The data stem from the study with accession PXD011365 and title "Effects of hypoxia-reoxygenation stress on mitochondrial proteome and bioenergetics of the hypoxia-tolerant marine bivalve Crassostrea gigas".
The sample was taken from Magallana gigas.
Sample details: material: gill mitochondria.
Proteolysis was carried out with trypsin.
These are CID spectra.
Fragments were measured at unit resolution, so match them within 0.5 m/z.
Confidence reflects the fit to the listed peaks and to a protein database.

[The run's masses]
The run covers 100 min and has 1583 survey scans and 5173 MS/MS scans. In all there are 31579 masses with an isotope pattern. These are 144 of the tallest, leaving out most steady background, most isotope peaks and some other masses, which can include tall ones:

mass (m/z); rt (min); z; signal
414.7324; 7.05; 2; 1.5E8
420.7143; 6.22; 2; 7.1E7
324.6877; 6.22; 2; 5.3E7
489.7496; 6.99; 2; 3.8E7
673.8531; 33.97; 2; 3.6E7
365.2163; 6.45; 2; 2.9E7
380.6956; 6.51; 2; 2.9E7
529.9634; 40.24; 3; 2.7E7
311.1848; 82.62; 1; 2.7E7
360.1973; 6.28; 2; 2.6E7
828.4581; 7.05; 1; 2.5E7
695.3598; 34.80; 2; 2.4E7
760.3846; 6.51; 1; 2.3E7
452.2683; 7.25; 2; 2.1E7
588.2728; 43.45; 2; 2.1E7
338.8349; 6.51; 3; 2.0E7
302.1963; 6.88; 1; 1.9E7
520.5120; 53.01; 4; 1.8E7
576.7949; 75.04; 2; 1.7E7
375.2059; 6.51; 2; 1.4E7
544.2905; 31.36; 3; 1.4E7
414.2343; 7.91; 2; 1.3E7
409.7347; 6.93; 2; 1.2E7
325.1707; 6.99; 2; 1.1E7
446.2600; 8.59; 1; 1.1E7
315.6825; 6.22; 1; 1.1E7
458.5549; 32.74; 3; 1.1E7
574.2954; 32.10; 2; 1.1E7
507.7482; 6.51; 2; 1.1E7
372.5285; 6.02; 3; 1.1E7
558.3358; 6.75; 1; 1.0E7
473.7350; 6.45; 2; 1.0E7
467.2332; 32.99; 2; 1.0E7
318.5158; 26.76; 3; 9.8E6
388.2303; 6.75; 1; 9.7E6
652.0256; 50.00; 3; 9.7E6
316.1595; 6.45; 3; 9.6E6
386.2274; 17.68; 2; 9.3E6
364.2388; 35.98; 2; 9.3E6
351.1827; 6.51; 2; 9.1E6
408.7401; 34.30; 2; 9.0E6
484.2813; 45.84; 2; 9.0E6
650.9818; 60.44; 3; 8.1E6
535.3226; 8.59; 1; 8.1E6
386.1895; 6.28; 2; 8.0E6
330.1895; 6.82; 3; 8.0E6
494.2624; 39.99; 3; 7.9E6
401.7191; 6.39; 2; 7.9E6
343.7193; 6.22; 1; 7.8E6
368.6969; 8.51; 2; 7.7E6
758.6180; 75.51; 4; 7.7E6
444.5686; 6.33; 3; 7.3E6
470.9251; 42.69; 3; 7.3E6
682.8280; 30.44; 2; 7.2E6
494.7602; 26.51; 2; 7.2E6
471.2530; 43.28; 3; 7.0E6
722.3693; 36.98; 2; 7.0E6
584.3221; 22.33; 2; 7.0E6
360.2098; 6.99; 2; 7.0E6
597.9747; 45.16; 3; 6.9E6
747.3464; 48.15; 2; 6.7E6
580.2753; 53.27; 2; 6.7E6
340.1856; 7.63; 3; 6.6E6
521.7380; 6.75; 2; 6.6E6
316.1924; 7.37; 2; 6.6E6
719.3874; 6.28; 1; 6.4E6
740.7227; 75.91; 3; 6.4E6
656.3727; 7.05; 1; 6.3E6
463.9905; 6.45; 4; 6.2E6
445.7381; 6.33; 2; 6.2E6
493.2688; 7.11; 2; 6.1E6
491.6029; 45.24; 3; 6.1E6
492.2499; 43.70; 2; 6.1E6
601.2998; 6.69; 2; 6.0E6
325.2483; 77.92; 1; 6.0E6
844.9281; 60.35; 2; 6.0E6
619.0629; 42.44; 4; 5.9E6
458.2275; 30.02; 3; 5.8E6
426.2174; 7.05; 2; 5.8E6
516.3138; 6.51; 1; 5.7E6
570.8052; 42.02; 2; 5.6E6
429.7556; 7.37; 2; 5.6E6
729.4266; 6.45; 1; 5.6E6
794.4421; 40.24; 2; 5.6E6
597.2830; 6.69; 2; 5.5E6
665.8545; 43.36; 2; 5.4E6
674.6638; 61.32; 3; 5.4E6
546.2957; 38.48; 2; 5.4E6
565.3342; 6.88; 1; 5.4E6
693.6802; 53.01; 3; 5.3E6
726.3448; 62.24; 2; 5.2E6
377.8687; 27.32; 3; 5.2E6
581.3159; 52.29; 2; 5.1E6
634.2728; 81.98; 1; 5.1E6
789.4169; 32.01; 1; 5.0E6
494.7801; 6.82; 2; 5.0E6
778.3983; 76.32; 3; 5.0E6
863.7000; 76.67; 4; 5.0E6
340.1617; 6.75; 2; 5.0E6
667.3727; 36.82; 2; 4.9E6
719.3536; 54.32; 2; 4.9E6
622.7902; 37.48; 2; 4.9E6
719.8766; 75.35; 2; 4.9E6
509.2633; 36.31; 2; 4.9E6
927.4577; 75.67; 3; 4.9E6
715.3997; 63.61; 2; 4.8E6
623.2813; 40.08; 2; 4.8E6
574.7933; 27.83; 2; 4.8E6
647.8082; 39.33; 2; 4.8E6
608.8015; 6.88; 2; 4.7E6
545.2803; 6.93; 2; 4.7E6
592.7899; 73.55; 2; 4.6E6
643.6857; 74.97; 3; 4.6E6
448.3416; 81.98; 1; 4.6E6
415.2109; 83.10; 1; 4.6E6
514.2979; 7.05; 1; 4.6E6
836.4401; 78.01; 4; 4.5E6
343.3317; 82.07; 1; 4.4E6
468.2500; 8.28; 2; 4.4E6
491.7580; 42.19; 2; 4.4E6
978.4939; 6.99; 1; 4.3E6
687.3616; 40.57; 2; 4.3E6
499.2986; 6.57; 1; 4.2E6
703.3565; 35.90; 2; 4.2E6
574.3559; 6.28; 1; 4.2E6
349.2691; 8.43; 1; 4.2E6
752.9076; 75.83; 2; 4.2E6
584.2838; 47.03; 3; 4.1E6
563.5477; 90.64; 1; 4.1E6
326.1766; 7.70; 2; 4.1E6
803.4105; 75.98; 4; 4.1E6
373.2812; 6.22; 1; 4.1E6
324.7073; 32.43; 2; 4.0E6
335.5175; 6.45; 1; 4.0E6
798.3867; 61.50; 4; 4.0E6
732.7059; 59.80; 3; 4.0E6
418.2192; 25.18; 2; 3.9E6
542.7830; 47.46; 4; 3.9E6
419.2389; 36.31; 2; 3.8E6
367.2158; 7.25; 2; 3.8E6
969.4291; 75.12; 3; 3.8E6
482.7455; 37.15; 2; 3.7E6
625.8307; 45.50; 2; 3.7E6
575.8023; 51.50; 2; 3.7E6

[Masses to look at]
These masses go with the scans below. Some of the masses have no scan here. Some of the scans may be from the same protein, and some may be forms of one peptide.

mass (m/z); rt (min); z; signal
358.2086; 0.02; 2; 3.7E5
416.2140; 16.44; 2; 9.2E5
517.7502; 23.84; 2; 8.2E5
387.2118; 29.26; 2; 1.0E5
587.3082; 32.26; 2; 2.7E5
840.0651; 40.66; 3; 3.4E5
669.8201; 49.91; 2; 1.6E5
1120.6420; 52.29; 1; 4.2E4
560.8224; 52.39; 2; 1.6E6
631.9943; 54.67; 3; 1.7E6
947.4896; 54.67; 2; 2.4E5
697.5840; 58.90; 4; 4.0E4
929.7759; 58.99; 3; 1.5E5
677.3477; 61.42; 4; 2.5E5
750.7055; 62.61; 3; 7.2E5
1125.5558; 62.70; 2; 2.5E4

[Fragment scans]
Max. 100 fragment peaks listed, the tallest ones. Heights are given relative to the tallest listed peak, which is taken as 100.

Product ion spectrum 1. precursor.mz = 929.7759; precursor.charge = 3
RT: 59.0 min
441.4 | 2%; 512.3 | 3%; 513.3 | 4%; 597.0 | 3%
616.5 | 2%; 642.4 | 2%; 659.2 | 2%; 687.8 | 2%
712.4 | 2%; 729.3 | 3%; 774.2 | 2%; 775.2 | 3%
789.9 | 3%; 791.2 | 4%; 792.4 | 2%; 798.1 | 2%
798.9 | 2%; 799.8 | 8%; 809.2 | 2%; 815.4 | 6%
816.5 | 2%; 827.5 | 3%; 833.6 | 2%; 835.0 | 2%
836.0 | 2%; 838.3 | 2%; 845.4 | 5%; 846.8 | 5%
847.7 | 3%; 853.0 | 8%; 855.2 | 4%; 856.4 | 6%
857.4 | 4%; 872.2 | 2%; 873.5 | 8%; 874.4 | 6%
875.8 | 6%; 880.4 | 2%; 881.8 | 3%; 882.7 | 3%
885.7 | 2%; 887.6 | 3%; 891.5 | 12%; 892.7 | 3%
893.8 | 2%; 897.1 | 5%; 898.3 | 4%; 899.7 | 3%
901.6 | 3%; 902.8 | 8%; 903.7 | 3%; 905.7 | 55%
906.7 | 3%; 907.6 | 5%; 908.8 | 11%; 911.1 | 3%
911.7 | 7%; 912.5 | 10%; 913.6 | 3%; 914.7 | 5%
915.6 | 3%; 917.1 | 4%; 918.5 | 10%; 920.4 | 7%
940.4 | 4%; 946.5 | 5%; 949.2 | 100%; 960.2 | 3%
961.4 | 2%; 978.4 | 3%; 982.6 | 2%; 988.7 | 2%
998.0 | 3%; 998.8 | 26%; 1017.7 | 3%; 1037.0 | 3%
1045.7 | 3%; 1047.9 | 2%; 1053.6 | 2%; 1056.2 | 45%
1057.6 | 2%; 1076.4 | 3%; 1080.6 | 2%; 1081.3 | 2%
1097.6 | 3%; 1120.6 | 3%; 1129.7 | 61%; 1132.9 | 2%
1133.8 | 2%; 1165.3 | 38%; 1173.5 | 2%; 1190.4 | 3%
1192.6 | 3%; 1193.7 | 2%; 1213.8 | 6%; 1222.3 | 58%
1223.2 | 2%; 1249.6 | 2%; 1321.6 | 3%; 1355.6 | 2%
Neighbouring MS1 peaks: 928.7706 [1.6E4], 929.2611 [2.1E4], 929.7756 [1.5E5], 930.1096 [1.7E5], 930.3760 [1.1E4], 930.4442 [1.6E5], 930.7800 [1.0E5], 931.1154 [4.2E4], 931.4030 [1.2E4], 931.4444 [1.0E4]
What it could be:
- SGSINAM[Oxidation]DVSPDQNYFVTGGDDKLLK [0.99]
Matched peaks: [(799.8, "y14++"), (873.5, "b9-H2O"), (891.5, "b9"), (905.7, "y16++"), (912.5, "b17-H2O++"), (946.5, "y9"), (949.2, "y17++"), (978.4, "b10"), (998.8, "y18++"), (1045.7, "y10"), (1056.2, "y19++"), (1129.7, "y20++"), (1165.3, "y21++"), (1190.4, "b12"), (1192.6, "y11"), (1193.7, "y11 iso1"), (1222.3, "y22++")]

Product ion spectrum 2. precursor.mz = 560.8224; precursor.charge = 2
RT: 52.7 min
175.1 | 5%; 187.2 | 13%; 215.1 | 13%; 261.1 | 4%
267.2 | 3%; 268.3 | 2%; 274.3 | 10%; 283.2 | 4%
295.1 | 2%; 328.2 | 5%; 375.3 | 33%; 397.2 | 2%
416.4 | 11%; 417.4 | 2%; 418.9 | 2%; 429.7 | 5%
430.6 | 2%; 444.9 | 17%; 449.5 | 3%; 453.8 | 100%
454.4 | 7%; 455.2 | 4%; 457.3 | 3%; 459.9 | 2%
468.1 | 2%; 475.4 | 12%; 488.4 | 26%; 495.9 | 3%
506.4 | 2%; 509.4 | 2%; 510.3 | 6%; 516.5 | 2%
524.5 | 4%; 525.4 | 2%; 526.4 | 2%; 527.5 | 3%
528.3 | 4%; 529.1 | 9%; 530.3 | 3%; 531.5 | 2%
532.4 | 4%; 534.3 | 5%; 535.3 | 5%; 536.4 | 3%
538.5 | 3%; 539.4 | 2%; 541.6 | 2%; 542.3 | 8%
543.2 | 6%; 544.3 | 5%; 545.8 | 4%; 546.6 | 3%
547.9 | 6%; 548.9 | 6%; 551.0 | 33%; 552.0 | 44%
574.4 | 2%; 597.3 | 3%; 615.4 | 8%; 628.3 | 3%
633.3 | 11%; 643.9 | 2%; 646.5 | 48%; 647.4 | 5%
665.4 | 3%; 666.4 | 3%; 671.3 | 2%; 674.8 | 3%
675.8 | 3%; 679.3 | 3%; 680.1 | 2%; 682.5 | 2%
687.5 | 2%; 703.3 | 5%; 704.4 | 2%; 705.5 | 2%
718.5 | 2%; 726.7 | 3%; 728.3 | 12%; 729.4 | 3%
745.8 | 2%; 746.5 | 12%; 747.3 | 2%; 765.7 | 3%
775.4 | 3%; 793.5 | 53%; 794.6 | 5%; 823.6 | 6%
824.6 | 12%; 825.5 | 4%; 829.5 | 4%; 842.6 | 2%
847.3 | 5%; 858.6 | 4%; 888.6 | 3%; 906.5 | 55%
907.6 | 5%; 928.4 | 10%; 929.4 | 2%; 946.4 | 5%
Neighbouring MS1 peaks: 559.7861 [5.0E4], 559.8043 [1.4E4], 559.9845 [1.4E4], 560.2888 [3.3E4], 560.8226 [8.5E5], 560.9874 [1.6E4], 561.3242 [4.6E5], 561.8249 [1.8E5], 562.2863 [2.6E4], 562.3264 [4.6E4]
What it could be:
- TLLM[Oxidation]SALTVR [0.99]
Matched peaks: [(175.1, "y1"), (187.2, "a2"), (215.1, "b2"), (274.3, "y2"), (375.3, "y3"), (444.9, "y8-H2O++"), (453.8, "y8++"), (457.3, "b4-H2O"), (475.4, "b4"), (488.4, "y4"), (552.0, "prec-H2O++"), (615.4, "b6-H2O"), (633.3, "b6"), (646.5, "y6"), (647.4, "y6 iso1"), (746.5, "b7"), (747.3, "b7 iso1"), (793.5, "y7"), (794.6, "y7 iso1"), (888.6, "y8-H2O"), (906.5, "y8"), (907.6, "y8 iso1")]

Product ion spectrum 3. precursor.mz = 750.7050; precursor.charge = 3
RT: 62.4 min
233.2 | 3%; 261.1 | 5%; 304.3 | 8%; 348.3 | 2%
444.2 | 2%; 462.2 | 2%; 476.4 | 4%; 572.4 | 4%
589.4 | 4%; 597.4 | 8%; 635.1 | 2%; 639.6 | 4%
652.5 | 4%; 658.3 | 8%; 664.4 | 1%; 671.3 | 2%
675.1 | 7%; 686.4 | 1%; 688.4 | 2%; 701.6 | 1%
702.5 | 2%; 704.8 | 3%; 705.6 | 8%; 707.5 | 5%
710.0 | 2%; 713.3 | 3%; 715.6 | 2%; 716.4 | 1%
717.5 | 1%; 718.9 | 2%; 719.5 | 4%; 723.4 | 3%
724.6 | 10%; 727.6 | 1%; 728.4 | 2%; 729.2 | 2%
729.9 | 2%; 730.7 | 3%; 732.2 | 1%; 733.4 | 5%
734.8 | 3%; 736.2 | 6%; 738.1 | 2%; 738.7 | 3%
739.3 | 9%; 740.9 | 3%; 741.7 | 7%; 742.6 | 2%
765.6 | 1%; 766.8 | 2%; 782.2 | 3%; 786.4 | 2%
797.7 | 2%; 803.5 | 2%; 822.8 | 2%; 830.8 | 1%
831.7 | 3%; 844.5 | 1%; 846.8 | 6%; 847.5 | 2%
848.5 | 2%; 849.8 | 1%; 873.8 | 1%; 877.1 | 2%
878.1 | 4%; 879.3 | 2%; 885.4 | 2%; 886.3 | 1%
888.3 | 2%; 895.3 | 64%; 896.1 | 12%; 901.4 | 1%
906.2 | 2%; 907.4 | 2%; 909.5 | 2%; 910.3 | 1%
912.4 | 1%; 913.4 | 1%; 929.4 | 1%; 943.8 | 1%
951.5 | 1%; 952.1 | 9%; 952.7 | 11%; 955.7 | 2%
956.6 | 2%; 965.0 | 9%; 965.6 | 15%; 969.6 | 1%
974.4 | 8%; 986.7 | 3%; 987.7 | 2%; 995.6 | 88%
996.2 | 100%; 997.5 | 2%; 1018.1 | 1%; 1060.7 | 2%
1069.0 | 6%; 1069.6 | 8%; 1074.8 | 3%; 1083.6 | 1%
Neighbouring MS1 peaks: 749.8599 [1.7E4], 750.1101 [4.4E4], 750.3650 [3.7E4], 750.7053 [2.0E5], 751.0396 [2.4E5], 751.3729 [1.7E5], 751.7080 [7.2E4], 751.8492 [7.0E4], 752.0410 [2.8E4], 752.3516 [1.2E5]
What it could be:
- IFSNPEDVAGFGGKEIIGDER [0.99]
Matched peaks: [(233.2, "a2"), (261.1, "b2"), (304.3, "y2"), (462.2, "b4"), (476.4, "y4"), (639.6, "y12++"), (675.1, "y13++"), (702.5, "y6"), (724.6, "y14++"), (786.4, "b7-NH3"), (803.5, "b7"), (885.4, "b8-NH3"), (886.3, "b8-NH3 iso1"), (895.3, "y17++"), (952.1, "y18++"), (965.0, "b19-H2O++"), (974.4, "b19++"), (995.6, "y19++")]

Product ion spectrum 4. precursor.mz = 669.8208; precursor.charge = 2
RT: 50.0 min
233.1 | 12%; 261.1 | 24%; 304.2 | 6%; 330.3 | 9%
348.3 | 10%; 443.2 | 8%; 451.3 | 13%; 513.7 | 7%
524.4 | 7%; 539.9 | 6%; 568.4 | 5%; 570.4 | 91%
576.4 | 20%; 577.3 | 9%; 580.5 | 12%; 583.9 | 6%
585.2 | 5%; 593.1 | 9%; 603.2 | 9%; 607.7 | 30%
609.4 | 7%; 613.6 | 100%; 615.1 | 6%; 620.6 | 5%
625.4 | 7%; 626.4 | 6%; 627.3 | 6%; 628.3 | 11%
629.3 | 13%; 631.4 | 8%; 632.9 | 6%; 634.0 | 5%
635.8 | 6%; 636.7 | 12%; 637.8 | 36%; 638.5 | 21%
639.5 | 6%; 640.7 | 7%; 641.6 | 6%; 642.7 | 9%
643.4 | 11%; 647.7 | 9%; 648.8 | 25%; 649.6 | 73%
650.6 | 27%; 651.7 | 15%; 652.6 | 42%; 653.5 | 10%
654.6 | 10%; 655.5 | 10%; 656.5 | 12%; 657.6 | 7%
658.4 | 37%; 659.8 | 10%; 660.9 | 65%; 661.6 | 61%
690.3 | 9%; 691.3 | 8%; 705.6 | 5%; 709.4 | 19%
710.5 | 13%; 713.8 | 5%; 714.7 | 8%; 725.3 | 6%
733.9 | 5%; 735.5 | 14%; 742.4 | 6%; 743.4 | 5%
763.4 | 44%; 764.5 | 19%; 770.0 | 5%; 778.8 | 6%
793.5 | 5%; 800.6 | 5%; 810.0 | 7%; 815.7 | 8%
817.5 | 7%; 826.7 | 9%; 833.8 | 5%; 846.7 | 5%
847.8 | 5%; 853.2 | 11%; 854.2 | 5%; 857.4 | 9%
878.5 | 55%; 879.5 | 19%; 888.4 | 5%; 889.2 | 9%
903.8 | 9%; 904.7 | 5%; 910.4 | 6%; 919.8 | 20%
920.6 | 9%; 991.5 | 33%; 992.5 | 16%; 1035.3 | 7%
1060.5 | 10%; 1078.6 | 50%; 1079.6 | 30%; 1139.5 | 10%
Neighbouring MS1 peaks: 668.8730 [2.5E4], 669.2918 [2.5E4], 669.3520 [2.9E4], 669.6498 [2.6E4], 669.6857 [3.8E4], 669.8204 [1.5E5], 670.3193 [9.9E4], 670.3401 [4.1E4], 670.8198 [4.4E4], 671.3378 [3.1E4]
What it could be:
- M[Oxidation]LSLDNPTFER [0.99]
Matched peaks: [(233.1, "a2"), (261.1, "b2"), (304.2, "y2"), (330.3, "b3-H2O"), (348.3, "b3"), (443.2, "b4-H2O"), (451.3, "y3"), (539.9, "y9++"), (576.4, "b5"), (577.3, "b5 iso1"), (631.4, "y5-H2O"), (649.6, "y5"), (650.6, "y5 iso1"), (660.9, "prec-H2O++"), (690.3, "b6"), (763.4, "y6"), (764.5, "y6 iso1"), (878.5, "y7"), (879.5, "y7 iso1"), (888.4, "b8"), (991.5, "y8"), (992.5, "y8 iso1"), (1060.5, "y9-H2O"), (1078.6, "y9"), (1079.6, "y9 iso1")]

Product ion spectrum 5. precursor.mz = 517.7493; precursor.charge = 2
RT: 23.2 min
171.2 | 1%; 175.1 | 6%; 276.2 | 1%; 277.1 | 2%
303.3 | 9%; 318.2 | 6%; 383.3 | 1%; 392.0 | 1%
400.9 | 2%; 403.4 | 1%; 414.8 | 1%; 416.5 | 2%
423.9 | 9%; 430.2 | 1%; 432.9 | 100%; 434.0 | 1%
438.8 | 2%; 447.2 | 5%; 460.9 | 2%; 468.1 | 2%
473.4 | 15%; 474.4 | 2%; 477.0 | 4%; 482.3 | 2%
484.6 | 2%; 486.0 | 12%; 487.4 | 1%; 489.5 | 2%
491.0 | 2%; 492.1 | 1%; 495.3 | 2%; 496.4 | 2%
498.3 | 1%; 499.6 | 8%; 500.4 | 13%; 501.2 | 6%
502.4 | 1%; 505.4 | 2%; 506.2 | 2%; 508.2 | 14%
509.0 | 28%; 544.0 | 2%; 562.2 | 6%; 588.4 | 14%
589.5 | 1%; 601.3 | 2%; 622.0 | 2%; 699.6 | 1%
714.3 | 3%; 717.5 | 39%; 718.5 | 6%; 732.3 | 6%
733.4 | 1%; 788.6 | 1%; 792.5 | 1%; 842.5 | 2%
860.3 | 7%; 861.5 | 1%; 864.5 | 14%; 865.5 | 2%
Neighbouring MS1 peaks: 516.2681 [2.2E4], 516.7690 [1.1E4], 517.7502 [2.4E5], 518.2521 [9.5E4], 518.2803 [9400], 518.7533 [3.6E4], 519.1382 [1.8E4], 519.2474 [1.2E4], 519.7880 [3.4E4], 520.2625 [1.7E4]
What it could be:
- GLM[Oxidation]EDGLQR [0.99]
Matched peaks: [(175.1, "y1"), (303.3, "y2"), (318.2, "b3"), (416.5, "y3"), (423.9, "y7-H2O++"), (432.9, "y7++"), (447.2, "b4"), (473.4, "y4"), (474.4, "y4 iso1"), (489.5, "y8++"), (509.0, "prec-H2O++"), (562.2, "b5"), (588.4, "y5"), (589.5, "y5 iso1"), (601.3, "b6-H2O"), (714.3, "b7-H2O"), (717.5, "y6"), (718.5, "y6 iso1"), (732.3, "b7"), (733.4, "b7 iso1"), (860.3, "b8"), (861.5, "b8 iso1"), (864.5, "y7"), (865.5, "y7 iso1")]

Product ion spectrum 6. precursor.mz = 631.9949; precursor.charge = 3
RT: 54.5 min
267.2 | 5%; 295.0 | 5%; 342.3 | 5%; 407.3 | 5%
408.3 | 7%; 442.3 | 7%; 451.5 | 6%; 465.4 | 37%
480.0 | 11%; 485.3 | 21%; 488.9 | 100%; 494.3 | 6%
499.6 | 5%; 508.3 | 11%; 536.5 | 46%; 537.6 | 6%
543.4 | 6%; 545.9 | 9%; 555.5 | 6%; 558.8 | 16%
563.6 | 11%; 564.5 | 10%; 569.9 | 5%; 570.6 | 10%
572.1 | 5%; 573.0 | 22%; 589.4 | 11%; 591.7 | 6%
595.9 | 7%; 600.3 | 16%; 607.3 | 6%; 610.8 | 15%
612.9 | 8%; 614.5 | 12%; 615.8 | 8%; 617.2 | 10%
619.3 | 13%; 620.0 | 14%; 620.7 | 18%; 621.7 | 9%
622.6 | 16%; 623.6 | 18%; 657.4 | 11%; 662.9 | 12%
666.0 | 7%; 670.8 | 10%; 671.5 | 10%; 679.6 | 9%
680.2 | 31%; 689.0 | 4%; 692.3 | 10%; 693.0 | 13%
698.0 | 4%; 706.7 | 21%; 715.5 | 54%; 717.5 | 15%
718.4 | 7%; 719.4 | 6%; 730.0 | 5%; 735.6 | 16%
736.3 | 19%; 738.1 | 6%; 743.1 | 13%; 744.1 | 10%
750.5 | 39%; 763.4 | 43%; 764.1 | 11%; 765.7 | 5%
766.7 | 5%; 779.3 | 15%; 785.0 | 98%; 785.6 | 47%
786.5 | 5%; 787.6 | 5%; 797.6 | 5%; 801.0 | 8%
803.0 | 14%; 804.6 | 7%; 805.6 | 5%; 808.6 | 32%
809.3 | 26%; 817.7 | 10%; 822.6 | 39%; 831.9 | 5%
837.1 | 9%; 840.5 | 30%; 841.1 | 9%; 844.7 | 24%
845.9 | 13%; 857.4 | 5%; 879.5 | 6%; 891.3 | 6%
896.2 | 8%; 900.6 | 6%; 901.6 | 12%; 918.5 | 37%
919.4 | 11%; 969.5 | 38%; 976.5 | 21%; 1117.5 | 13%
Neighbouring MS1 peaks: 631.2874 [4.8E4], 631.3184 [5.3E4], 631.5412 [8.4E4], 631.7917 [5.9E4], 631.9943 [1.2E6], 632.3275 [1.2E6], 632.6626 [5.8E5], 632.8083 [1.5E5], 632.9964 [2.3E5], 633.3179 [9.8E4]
What it could be:
- LTNKIFSNPEDVAGFGGK [0.99]
Matched peaks: [(408.3, "y4"), (465.4, "y5"), (488.9, "y10++"), (508.3, "b9++"), (536.5, "y6"), (537.6, "y6 iso1"), (545.9, "y11++"), (570.6, "b5"), (573.0, "b10++"), (589.4, "y12++"), (662.9, "y13++"), (680.2, "b12++"), (706.7, "b13-H2O++"), (715.5, "b13++"), (717.5, "b6"), (718.4, "b6 iso1"), (750.5, "y8"), (787.6, "b7-NH3"), (804.6, "b7"), (808.6, "b15-H2O++"), (817.7, "b15++"), (840.5, "y16++"), (879.5, "y9"), (891.3, "y17++"), (900.6, "b8-H2O"), (901.6, "b8-NH3"), (918.5, "b8"), (919.4, "b8 iso1"), (976.5, "y10")]

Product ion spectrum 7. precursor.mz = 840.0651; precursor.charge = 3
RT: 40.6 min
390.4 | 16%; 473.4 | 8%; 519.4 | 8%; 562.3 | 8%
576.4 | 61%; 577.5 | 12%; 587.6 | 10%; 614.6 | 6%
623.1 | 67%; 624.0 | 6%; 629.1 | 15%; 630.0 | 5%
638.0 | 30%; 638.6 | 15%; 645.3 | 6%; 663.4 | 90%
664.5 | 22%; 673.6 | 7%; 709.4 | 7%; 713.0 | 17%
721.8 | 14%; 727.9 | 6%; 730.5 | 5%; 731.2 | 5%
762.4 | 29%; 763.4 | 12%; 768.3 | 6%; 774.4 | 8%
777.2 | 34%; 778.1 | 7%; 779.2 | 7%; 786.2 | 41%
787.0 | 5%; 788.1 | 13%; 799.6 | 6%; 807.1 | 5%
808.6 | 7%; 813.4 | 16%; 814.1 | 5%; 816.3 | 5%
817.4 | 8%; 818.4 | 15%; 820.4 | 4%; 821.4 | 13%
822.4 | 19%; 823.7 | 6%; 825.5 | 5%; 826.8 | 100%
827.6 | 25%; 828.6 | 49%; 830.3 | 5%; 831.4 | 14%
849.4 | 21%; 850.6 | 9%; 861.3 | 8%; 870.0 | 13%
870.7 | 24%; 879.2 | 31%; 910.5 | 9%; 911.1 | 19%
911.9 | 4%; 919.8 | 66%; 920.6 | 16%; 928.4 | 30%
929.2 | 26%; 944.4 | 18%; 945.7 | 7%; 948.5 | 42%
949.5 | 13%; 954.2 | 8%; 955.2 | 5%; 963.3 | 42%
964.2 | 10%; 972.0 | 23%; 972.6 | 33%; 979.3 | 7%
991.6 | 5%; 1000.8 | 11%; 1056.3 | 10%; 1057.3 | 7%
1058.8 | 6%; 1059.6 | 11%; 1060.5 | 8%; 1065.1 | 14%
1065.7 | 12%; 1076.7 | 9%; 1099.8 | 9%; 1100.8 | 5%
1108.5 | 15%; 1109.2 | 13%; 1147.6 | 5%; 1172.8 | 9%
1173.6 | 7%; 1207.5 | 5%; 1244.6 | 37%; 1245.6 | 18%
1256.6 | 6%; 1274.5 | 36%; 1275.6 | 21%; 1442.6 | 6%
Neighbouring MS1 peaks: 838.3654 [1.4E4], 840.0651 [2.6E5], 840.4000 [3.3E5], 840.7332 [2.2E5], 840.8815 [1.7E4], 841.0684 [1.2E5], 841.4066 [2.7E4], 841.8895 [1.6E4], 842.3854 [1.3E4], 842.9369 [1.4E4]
What it could be:
- FEERPDAVDNTPAQVSVSGESGAR [0.99]
Matched peaks: [(390.4, "y4"), (519.4, "y5"), (562.3, "b4"), (576.4, "y6"), (577.5, "y6 iso1"), (587.6, "b10++"), (623.1, "y13++"), (638.0, "b11++"), (645.3, "y7-H2O"), (663.4, "y7"), (664.5, "y7 iso1"), (713.0, "b13-H2O++"), (730.5, "y15++"), (762.4, "y8"), (763.4, "y8 iso1"), (774.4, "b6"), (786.2, "b14++"), (788.1, "y16++"), (817.4, "a7"), (849.4, "y9"), (850.6, "y9 iso1"), (870.0, "b16-H2O++"), (879.2, "b16++"), (928.4, "b17++"), (944.4, "b8"), (948.5, "y10"), (949.5, "y10 iso1"), (972.0, "b18++"), (991.6, "b19-H2O++"), (1000.8, "b19++"), (1059.6, "b9"), (1060.5, "b9 iso1"), (1065.1, "b20++"), (1076.7, "y11"), (1108.5, "b21++"), (1147.6, "y12"), (1172.8, "b23++"), (1244.6, "y13"), (1245.6, "y13 iso1"), (1256.6, "b11-H2O"), (1274.5, "b11"), (1275.6, "b11 iso1"), (1442.6, "b13")]

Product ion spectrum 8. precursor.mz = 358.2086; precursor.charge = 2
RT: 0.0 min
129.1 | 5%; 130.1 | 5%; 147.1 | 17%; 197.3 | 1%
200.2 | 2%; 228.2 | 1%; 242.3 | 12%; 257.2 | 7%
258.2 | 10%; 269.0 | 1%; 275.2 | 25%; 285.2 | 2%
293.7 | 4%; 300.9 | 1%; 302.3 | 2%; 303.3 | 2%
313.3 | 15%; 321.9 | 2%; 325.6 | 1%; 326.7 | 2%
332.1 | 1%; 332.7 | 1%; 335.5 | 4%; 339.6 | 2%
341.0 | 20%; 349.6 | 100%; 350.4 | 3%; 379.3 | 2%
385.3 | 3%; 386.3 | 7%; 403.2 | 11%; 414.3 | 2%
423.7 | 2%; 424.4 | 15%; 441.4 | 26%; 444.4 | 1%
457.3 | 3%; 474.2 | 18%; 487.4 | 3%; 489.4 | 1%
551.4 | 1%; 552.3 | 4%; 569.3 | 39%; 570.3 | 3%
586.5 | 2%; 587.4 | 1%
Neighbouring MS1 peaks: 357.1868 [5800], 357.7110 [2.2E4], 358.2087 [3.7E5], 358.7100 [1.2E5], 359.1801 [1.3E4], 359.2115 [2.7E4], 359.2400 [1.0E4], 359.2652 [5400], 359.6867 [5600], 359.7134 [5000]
What it could be:
- LQAQGAK [0.70]
Matched peaks: [(129.1, "y1-H2O"), (147.1, "y1"), (200.2, "y2-H2O"), (242.3, "b2"), (257.2, "y3-H2O"), (258.2, "y3-NH3"), (275.2, "y3"), (285.2, "a3"), (313.3, "b3"), (349.6, "prec-H2O++"), (386.3, "y4-NH3"), (403.2, "y4"), (441.4, "b4"), (457.3, "y5-NH3"), (474.2, "y5"), (552.3, "b6-NH3"), (569.3, "b6"), (570.3, "b6 iso1")]

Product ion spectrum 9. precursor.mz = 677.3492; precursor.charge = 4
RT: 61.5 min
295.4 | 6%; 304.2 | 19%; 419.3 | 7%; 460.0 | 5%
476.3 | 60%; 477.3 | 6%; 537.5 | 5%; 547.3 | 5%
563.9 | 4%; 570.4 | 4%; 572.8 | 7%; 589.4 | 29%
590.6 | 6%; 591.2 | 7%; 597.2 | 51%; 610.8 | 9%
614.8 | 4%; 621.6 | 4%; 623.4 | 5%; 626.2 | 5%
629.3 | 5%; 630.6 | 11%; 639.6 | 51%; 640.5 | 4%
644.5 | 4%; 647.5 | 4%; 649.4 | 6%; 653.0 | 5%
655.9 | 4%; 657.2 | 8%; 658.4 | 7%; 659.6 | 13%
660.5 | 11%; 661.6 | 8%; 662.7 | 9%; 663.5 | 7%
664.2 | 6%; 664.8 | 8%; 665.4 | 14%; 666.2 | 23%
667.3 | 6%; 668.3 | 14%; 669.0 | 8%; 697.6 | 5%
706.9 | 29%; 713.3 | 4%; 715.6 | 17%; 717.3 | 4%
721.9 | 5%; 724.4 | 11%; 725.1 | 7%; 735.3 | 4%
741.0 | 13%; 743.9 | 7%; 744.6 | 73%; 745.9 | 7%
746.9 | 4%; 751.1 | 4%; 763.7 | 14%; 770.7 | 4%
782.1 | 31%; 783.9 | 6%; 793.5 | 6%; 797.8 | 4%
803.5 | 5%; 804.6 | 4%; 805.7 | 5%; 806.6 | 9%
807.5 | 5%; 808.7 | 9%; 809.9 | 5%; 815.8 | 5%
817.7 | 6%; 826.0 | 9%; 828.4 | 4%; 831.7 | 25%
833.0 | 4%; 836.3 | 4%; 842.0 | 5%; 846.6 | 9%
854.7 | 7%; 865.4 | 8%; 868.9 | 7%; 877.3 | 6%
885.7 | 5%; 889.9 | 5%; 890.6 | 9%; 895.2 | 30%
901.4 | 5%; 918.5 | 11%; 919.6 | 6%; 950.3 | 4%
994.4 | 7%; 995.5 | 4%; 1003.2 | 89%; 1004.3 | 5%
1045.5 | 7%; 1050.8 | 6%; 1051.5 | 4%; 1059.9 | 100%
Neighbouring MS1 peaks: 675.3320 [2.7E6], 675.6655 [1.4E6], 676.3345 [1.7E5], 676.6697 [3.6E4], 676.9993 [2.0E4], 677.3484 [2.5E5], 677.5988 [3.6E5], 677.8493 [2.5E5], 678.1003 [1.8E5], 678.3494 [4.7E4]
Relative to scan 3, this peptide measures about 456.27 Da heavier. The peaks in common include scan 3's y2, y4, y12++, y14++ and y17++. Moved by the same mass: scan 3's b4 to 918.5 (b8 here).
What it could be:
- LTNKIFSNPEDVAGFGGKEIIGDER [0.99]
Matched peaks: [(304.2, "y2"), (419.3, "y3"), (476.3, "y4"), (477.3, "y4 iso1"), (570.4, "b5"), (589.4, "y5"), (590.6, "y5 iso1"), (597.2, "y17+++"), (630.6, "b11++ or y12-H2O++"), (639.6, "y12++"), (715.6, "b13++ or y14-H2O++"), (724.4, "y14++"), (763.7, "b22+++"), (782.1, "y15++"), (808.7, "b15-H2O++"), (831.7, "y7 or y23+++"), (865.4, "y24+++ or b17-H2O++"), (890.6, "a8"), (895.2, "y17++"), (918.5, "b8"), (919.6, "b8 iso1"), (1003.2, "b19++"), (1059.9, "b20++")]

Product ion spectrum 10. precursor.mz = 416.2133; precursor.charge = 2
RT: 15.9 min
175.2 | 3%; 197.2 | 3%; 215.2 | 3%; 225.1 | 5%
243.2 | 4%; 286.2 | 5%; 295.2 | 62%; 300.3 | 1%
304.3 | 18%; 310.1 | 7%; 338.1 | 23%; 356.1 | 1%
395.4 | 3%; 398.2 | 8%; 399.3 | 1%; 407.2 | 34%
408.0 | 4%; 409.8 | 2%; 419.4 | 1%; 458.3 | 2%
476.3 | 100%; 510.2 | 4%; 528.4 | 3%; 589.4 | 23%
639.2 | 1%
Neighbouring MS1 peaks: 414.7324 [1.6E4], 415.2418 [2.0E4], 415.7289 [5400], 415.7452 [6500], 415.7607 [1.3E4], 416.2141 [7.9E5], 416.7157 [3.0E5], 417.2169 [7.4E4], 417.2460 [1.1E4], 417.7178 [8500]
What it could be:
- EIIGDER [0.50]
- EILGDER [0.50]
Matched peaks, assuming the first: [(175.2, "y1"), (215.2, "a2"), (225.1, "b2-H2O"), (243.2, "b2"), (295.2, "y5++"), (304.3, "y2"), (338.1, "b3-H2O"), (395.4, "b4-H2O"), (407.2, "prec-H2O++"), (419.4, "y3"), (458.3, "y4-H2O"), (476.3, "y4"), (510.2, "b5-H2O"), (528.4, "b5"), (589.4, "y5")]

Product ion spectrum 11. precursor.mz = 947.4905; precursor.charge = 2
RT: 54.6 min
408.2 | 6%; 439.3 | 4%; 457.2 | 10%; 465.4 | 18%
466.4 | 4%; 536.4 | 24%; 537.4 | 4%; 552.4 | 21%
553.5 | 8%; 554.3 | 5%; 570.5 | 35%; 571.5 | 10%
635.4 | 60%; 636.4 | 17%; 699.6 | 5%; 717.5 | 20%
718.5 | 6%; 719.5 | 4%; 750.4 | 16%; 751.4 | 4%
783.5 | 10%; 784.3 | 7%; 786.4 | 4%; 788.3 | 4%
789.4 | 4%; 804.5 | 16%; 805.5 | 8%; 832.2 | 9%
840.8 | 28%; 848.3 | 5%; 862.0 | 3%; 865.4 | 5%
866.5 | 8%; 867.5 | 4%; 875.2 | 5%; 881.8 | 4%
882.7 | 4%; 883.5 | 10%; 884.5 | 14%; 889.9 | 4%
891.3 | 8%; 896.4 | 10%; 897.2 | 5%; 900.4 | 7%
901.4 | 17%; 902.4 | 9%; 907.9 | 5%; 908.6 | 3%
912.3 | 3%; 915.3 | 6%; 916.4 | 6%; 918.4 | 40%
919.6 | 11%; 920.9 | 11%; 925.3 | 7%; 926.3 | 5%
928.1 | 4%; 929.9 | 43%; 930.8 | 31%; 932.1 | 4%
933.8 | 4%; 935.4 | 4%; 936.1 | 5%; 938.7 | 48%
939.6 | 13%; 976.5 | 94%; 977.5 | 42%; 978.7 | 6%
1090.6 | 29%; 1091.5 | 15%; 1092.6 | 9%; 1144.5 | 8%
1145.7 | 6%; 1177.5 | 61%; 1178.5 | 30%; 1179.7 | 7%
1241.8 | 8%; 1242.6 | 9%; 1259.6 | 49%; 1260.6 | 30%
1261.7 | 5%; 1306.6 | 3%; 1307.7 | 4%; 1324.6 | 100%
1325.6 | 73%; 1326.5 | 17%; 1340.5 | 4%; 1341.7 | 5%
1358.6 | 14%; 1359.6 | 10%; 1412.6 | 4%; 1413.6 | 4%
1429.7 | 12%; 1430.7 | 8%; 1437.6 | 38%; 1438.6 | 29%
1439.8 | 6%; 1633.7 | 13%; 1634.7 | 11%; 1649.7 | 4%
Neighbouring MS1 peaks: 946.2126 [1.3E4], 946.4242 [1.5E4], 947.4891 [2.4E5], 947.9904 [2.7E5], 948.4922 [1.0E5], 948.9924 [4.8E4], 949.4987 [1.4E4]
The same neutral mass as scan 6, at another charge and at about the same time. Recurring here: that scan's b8, y4, y5, y6, y8, y10, y16++ and y17++.
What it could be:
- LTNKIFSNPEDVAGFGGK [0.99]
Matched peaks: [(408.2, "y4"), (439.3, "b4-H2O"), (457.2, "b4"), (465.4, "y5"), (466.4, "y5 iso1"), (536.4, "y6"), (537.4, "y6 iso1"), (552.4, "b5-H2O"), (570.5, "b5"), (571.5, "b5 iso1"), (635.4, "y7"), (636.4, "y7 iso1"), (699.6, "b6-H2O"), (717.5, "b6"), (718.5, "b6 iso1"), (750.4, "y8"), (751.4, "y8 iso1"), (783.5, "y15++"), (786.4, "b7-H2O"), (804.5, "b7"), (805.5, "b7 iso1"), (840.8, "y16++"), (891.3, "y17++"), (900.4, "b8-H2O"), (901.4, "b8-NH3"), (902.4, "b8-NH3 iso1"), (918.4, "b8"), (919.6, "b8 iso1"), (938.7, "prec-H2O++"), (976.5, "y10"), (977.5, "y10 iso1"), (1090.6, "y11"), (1091.5, "y11 iso1"), (1144.5, "b10"), (1177.5, "y12"), (1178.5, "y12 iso1"), (1241.8, "b11-H2O"), (1242.6, "b11-NH3"), (1259.6, "b11"), (1260.6, "b11 iso1"), (1306.6, "y13-H2O"), (1307.7, "y13-NH3"), (1324.6, "y13"), (1325.6, "y13 iso1"), (1341.7, "b12-NH3"), (1358.6, "b12"), (1359.6, "b12 iso1"), (1412.6, "b13-NH3"), (1413.6, "b13-NH3 iso1"), (1429.7, "b13"), (1430.7, "b13 iso1"), (1437.6, "y14"), (1438.6, "y14 iso1"), (1633.7, "b15"), (1634.7, "b15 iso1")]

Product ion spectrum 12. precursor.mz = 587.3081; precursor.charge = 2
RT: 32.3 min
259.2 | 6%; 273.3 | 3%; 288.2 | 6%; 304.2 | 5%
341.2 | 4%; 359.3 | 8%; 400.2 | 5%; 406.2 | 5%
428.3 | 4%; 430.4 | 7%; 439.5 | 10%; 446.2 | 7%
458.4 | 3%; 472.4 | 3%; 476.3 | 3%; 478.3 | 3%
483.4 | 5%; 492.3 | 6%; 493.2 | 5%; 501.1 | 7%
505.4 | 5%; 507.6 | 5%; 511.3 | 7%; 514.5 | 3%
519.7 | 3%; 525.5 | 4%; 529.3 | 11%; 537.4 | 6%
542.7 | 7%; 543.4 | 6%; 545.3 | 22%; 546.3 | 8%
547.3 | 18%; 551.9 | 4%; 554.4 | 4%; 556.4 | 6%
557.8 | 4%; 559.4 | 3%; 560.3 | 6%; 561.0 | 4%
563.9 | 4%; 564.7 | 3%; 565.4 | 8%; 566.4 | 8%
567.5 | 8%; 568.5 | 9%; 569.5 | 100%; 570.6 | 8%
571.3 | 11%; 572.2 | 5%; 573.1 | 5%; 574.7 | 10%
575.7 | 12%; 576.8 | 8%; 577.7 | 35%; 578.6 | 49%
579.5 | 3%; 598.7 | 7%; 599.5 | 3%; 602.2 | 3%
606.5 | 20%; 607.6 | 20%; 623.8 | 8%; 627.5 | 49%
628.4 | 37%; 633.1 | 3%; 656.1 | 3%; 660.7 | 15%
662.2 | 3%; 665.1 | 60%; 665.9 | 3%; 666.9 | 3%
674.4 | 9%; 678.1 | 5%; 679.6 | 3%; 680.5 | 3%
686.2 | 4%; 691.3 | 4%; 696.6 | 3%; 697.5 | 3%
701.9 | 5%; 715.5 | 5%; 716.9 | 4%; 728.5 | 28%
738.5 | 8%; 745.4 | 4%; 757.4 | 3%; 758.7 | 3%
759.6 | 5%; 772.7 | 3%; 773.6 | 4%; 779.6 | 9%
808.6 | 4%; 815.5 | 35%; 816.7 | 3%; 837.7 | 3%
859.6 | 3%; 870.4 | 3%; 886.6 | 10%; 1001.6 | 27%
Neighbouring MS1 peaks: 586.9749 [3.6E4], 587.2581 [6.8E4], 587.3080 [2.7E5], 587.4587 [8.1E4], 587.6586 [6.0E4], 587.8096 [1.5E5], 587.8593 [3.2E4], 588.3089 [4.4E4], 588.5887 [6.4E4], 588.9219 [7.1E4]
What it could be:
- TADASTPLIER [0.99]
Matched peaks: [(288.2, "b3"), (304.2, "y2"), (341.2, "b4-H2O"), (359.3, "b4"), (446.2, "b5"), (529.3, "b6-H2O"), (547.3, "b6"), (578.6, "prec-H2O++"), (627.5, "y5"), (728.5, "y6"), (757.4, "b8"), (815.5, "y7"), (816.7, "y7 iso1"), (870.4, "b9"), (886.6, "y8"), (1001.6, "y9")]

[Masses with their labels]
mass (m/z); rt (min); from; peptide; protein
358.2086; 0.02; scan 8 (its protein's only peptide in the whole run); LQAQGAK (uncertain); Calcium-binding mitochondrial carrier protein SCaMC-2 (K1QR48), if the peptide is right (rests on one peptide)
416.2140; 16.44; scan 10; EIIGDER (I or L uncertain); Microsomal glutathione S-transferase 1 (A0A8W8LAE1)
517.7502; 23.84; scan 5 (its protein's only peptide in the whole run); GLM[Oxidation]EDGLQR; Cadherin domain-containing protein (A0A8W8I371) (rests on one peptide)
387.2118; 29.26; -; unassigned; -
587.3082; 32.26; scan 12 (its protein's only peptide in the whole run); TADASTPLIER; Transporter (K1PCJ8) (rests on one peptide)
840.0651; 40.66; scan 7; FEERPDAVDNTPAQVSVSGESGAR; Uncharacterized protein (K1QRY9)
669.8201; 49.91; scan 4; M[Oxidation]LSLDNPTFER; Microsomal glutathione S-transferase 1 (A0A8W8LAE1)
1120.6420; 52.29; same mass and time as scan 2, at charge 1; TLLM[Oxidation]SALTVR; Microsomal glutathione S-transferase 1 (A0A8W8LAE1)
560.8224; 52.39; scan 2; TLLM[Oxidation]SALTVR; Microsomal glutathione S-transferase 1 (A0A8W8LAE1)
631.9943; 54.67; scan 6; LTNKIFSNPEDVAGFGGK; Microsomal glutathione S-transferase 1 (A0A8W8LAE1)
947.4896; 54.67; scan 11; LTNKIFSNPEDVAGFGGK; Microsomal glutathione S-transferase 1 (A0A8W8LAE1)
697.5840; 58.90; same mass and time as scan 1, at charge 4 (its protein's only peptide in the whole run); SGSINAM[Oxidation]DVSPDQNYFVTGGDDKLLK; Cilia- and flagella-associated protein 52 (K1RDT2) (rests on one peptide)
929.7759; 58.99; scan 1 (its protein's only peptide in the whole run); SGSINAM[Oxidation]DVSPDQNYFVTGGDDKLLK; Cilia- and flagella-associated protein 52 (K1RDT2) (rests on one peptide)
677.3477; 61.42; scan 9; LTNKIFSNPEDVAGFGGKEIIGDER; Microsomal glutathione S-transferase 1 (A0A8W8LAE1)
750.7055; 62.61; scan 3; IFSNPEDVAGFGGKEIIGDER; Microsomal glutathione S-transferase 1 (A0A8W8LAE1)
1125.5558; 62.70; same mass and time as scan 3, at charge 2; IFSNPEDVAGFGGKEIIGDER; Microsomal glutathione S-transferase 1 (A0A8W8LAE1)

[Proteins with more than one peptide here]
- Scans 2, 3, 4, 6, 9, 10 and 11: 6 peptides of Microsomal glutathione S-transferase 1 (A0A8W8LAE1, Magallana gigas). These scans cover residues 3-13, 25-34 and 37-61 of its 147 residues.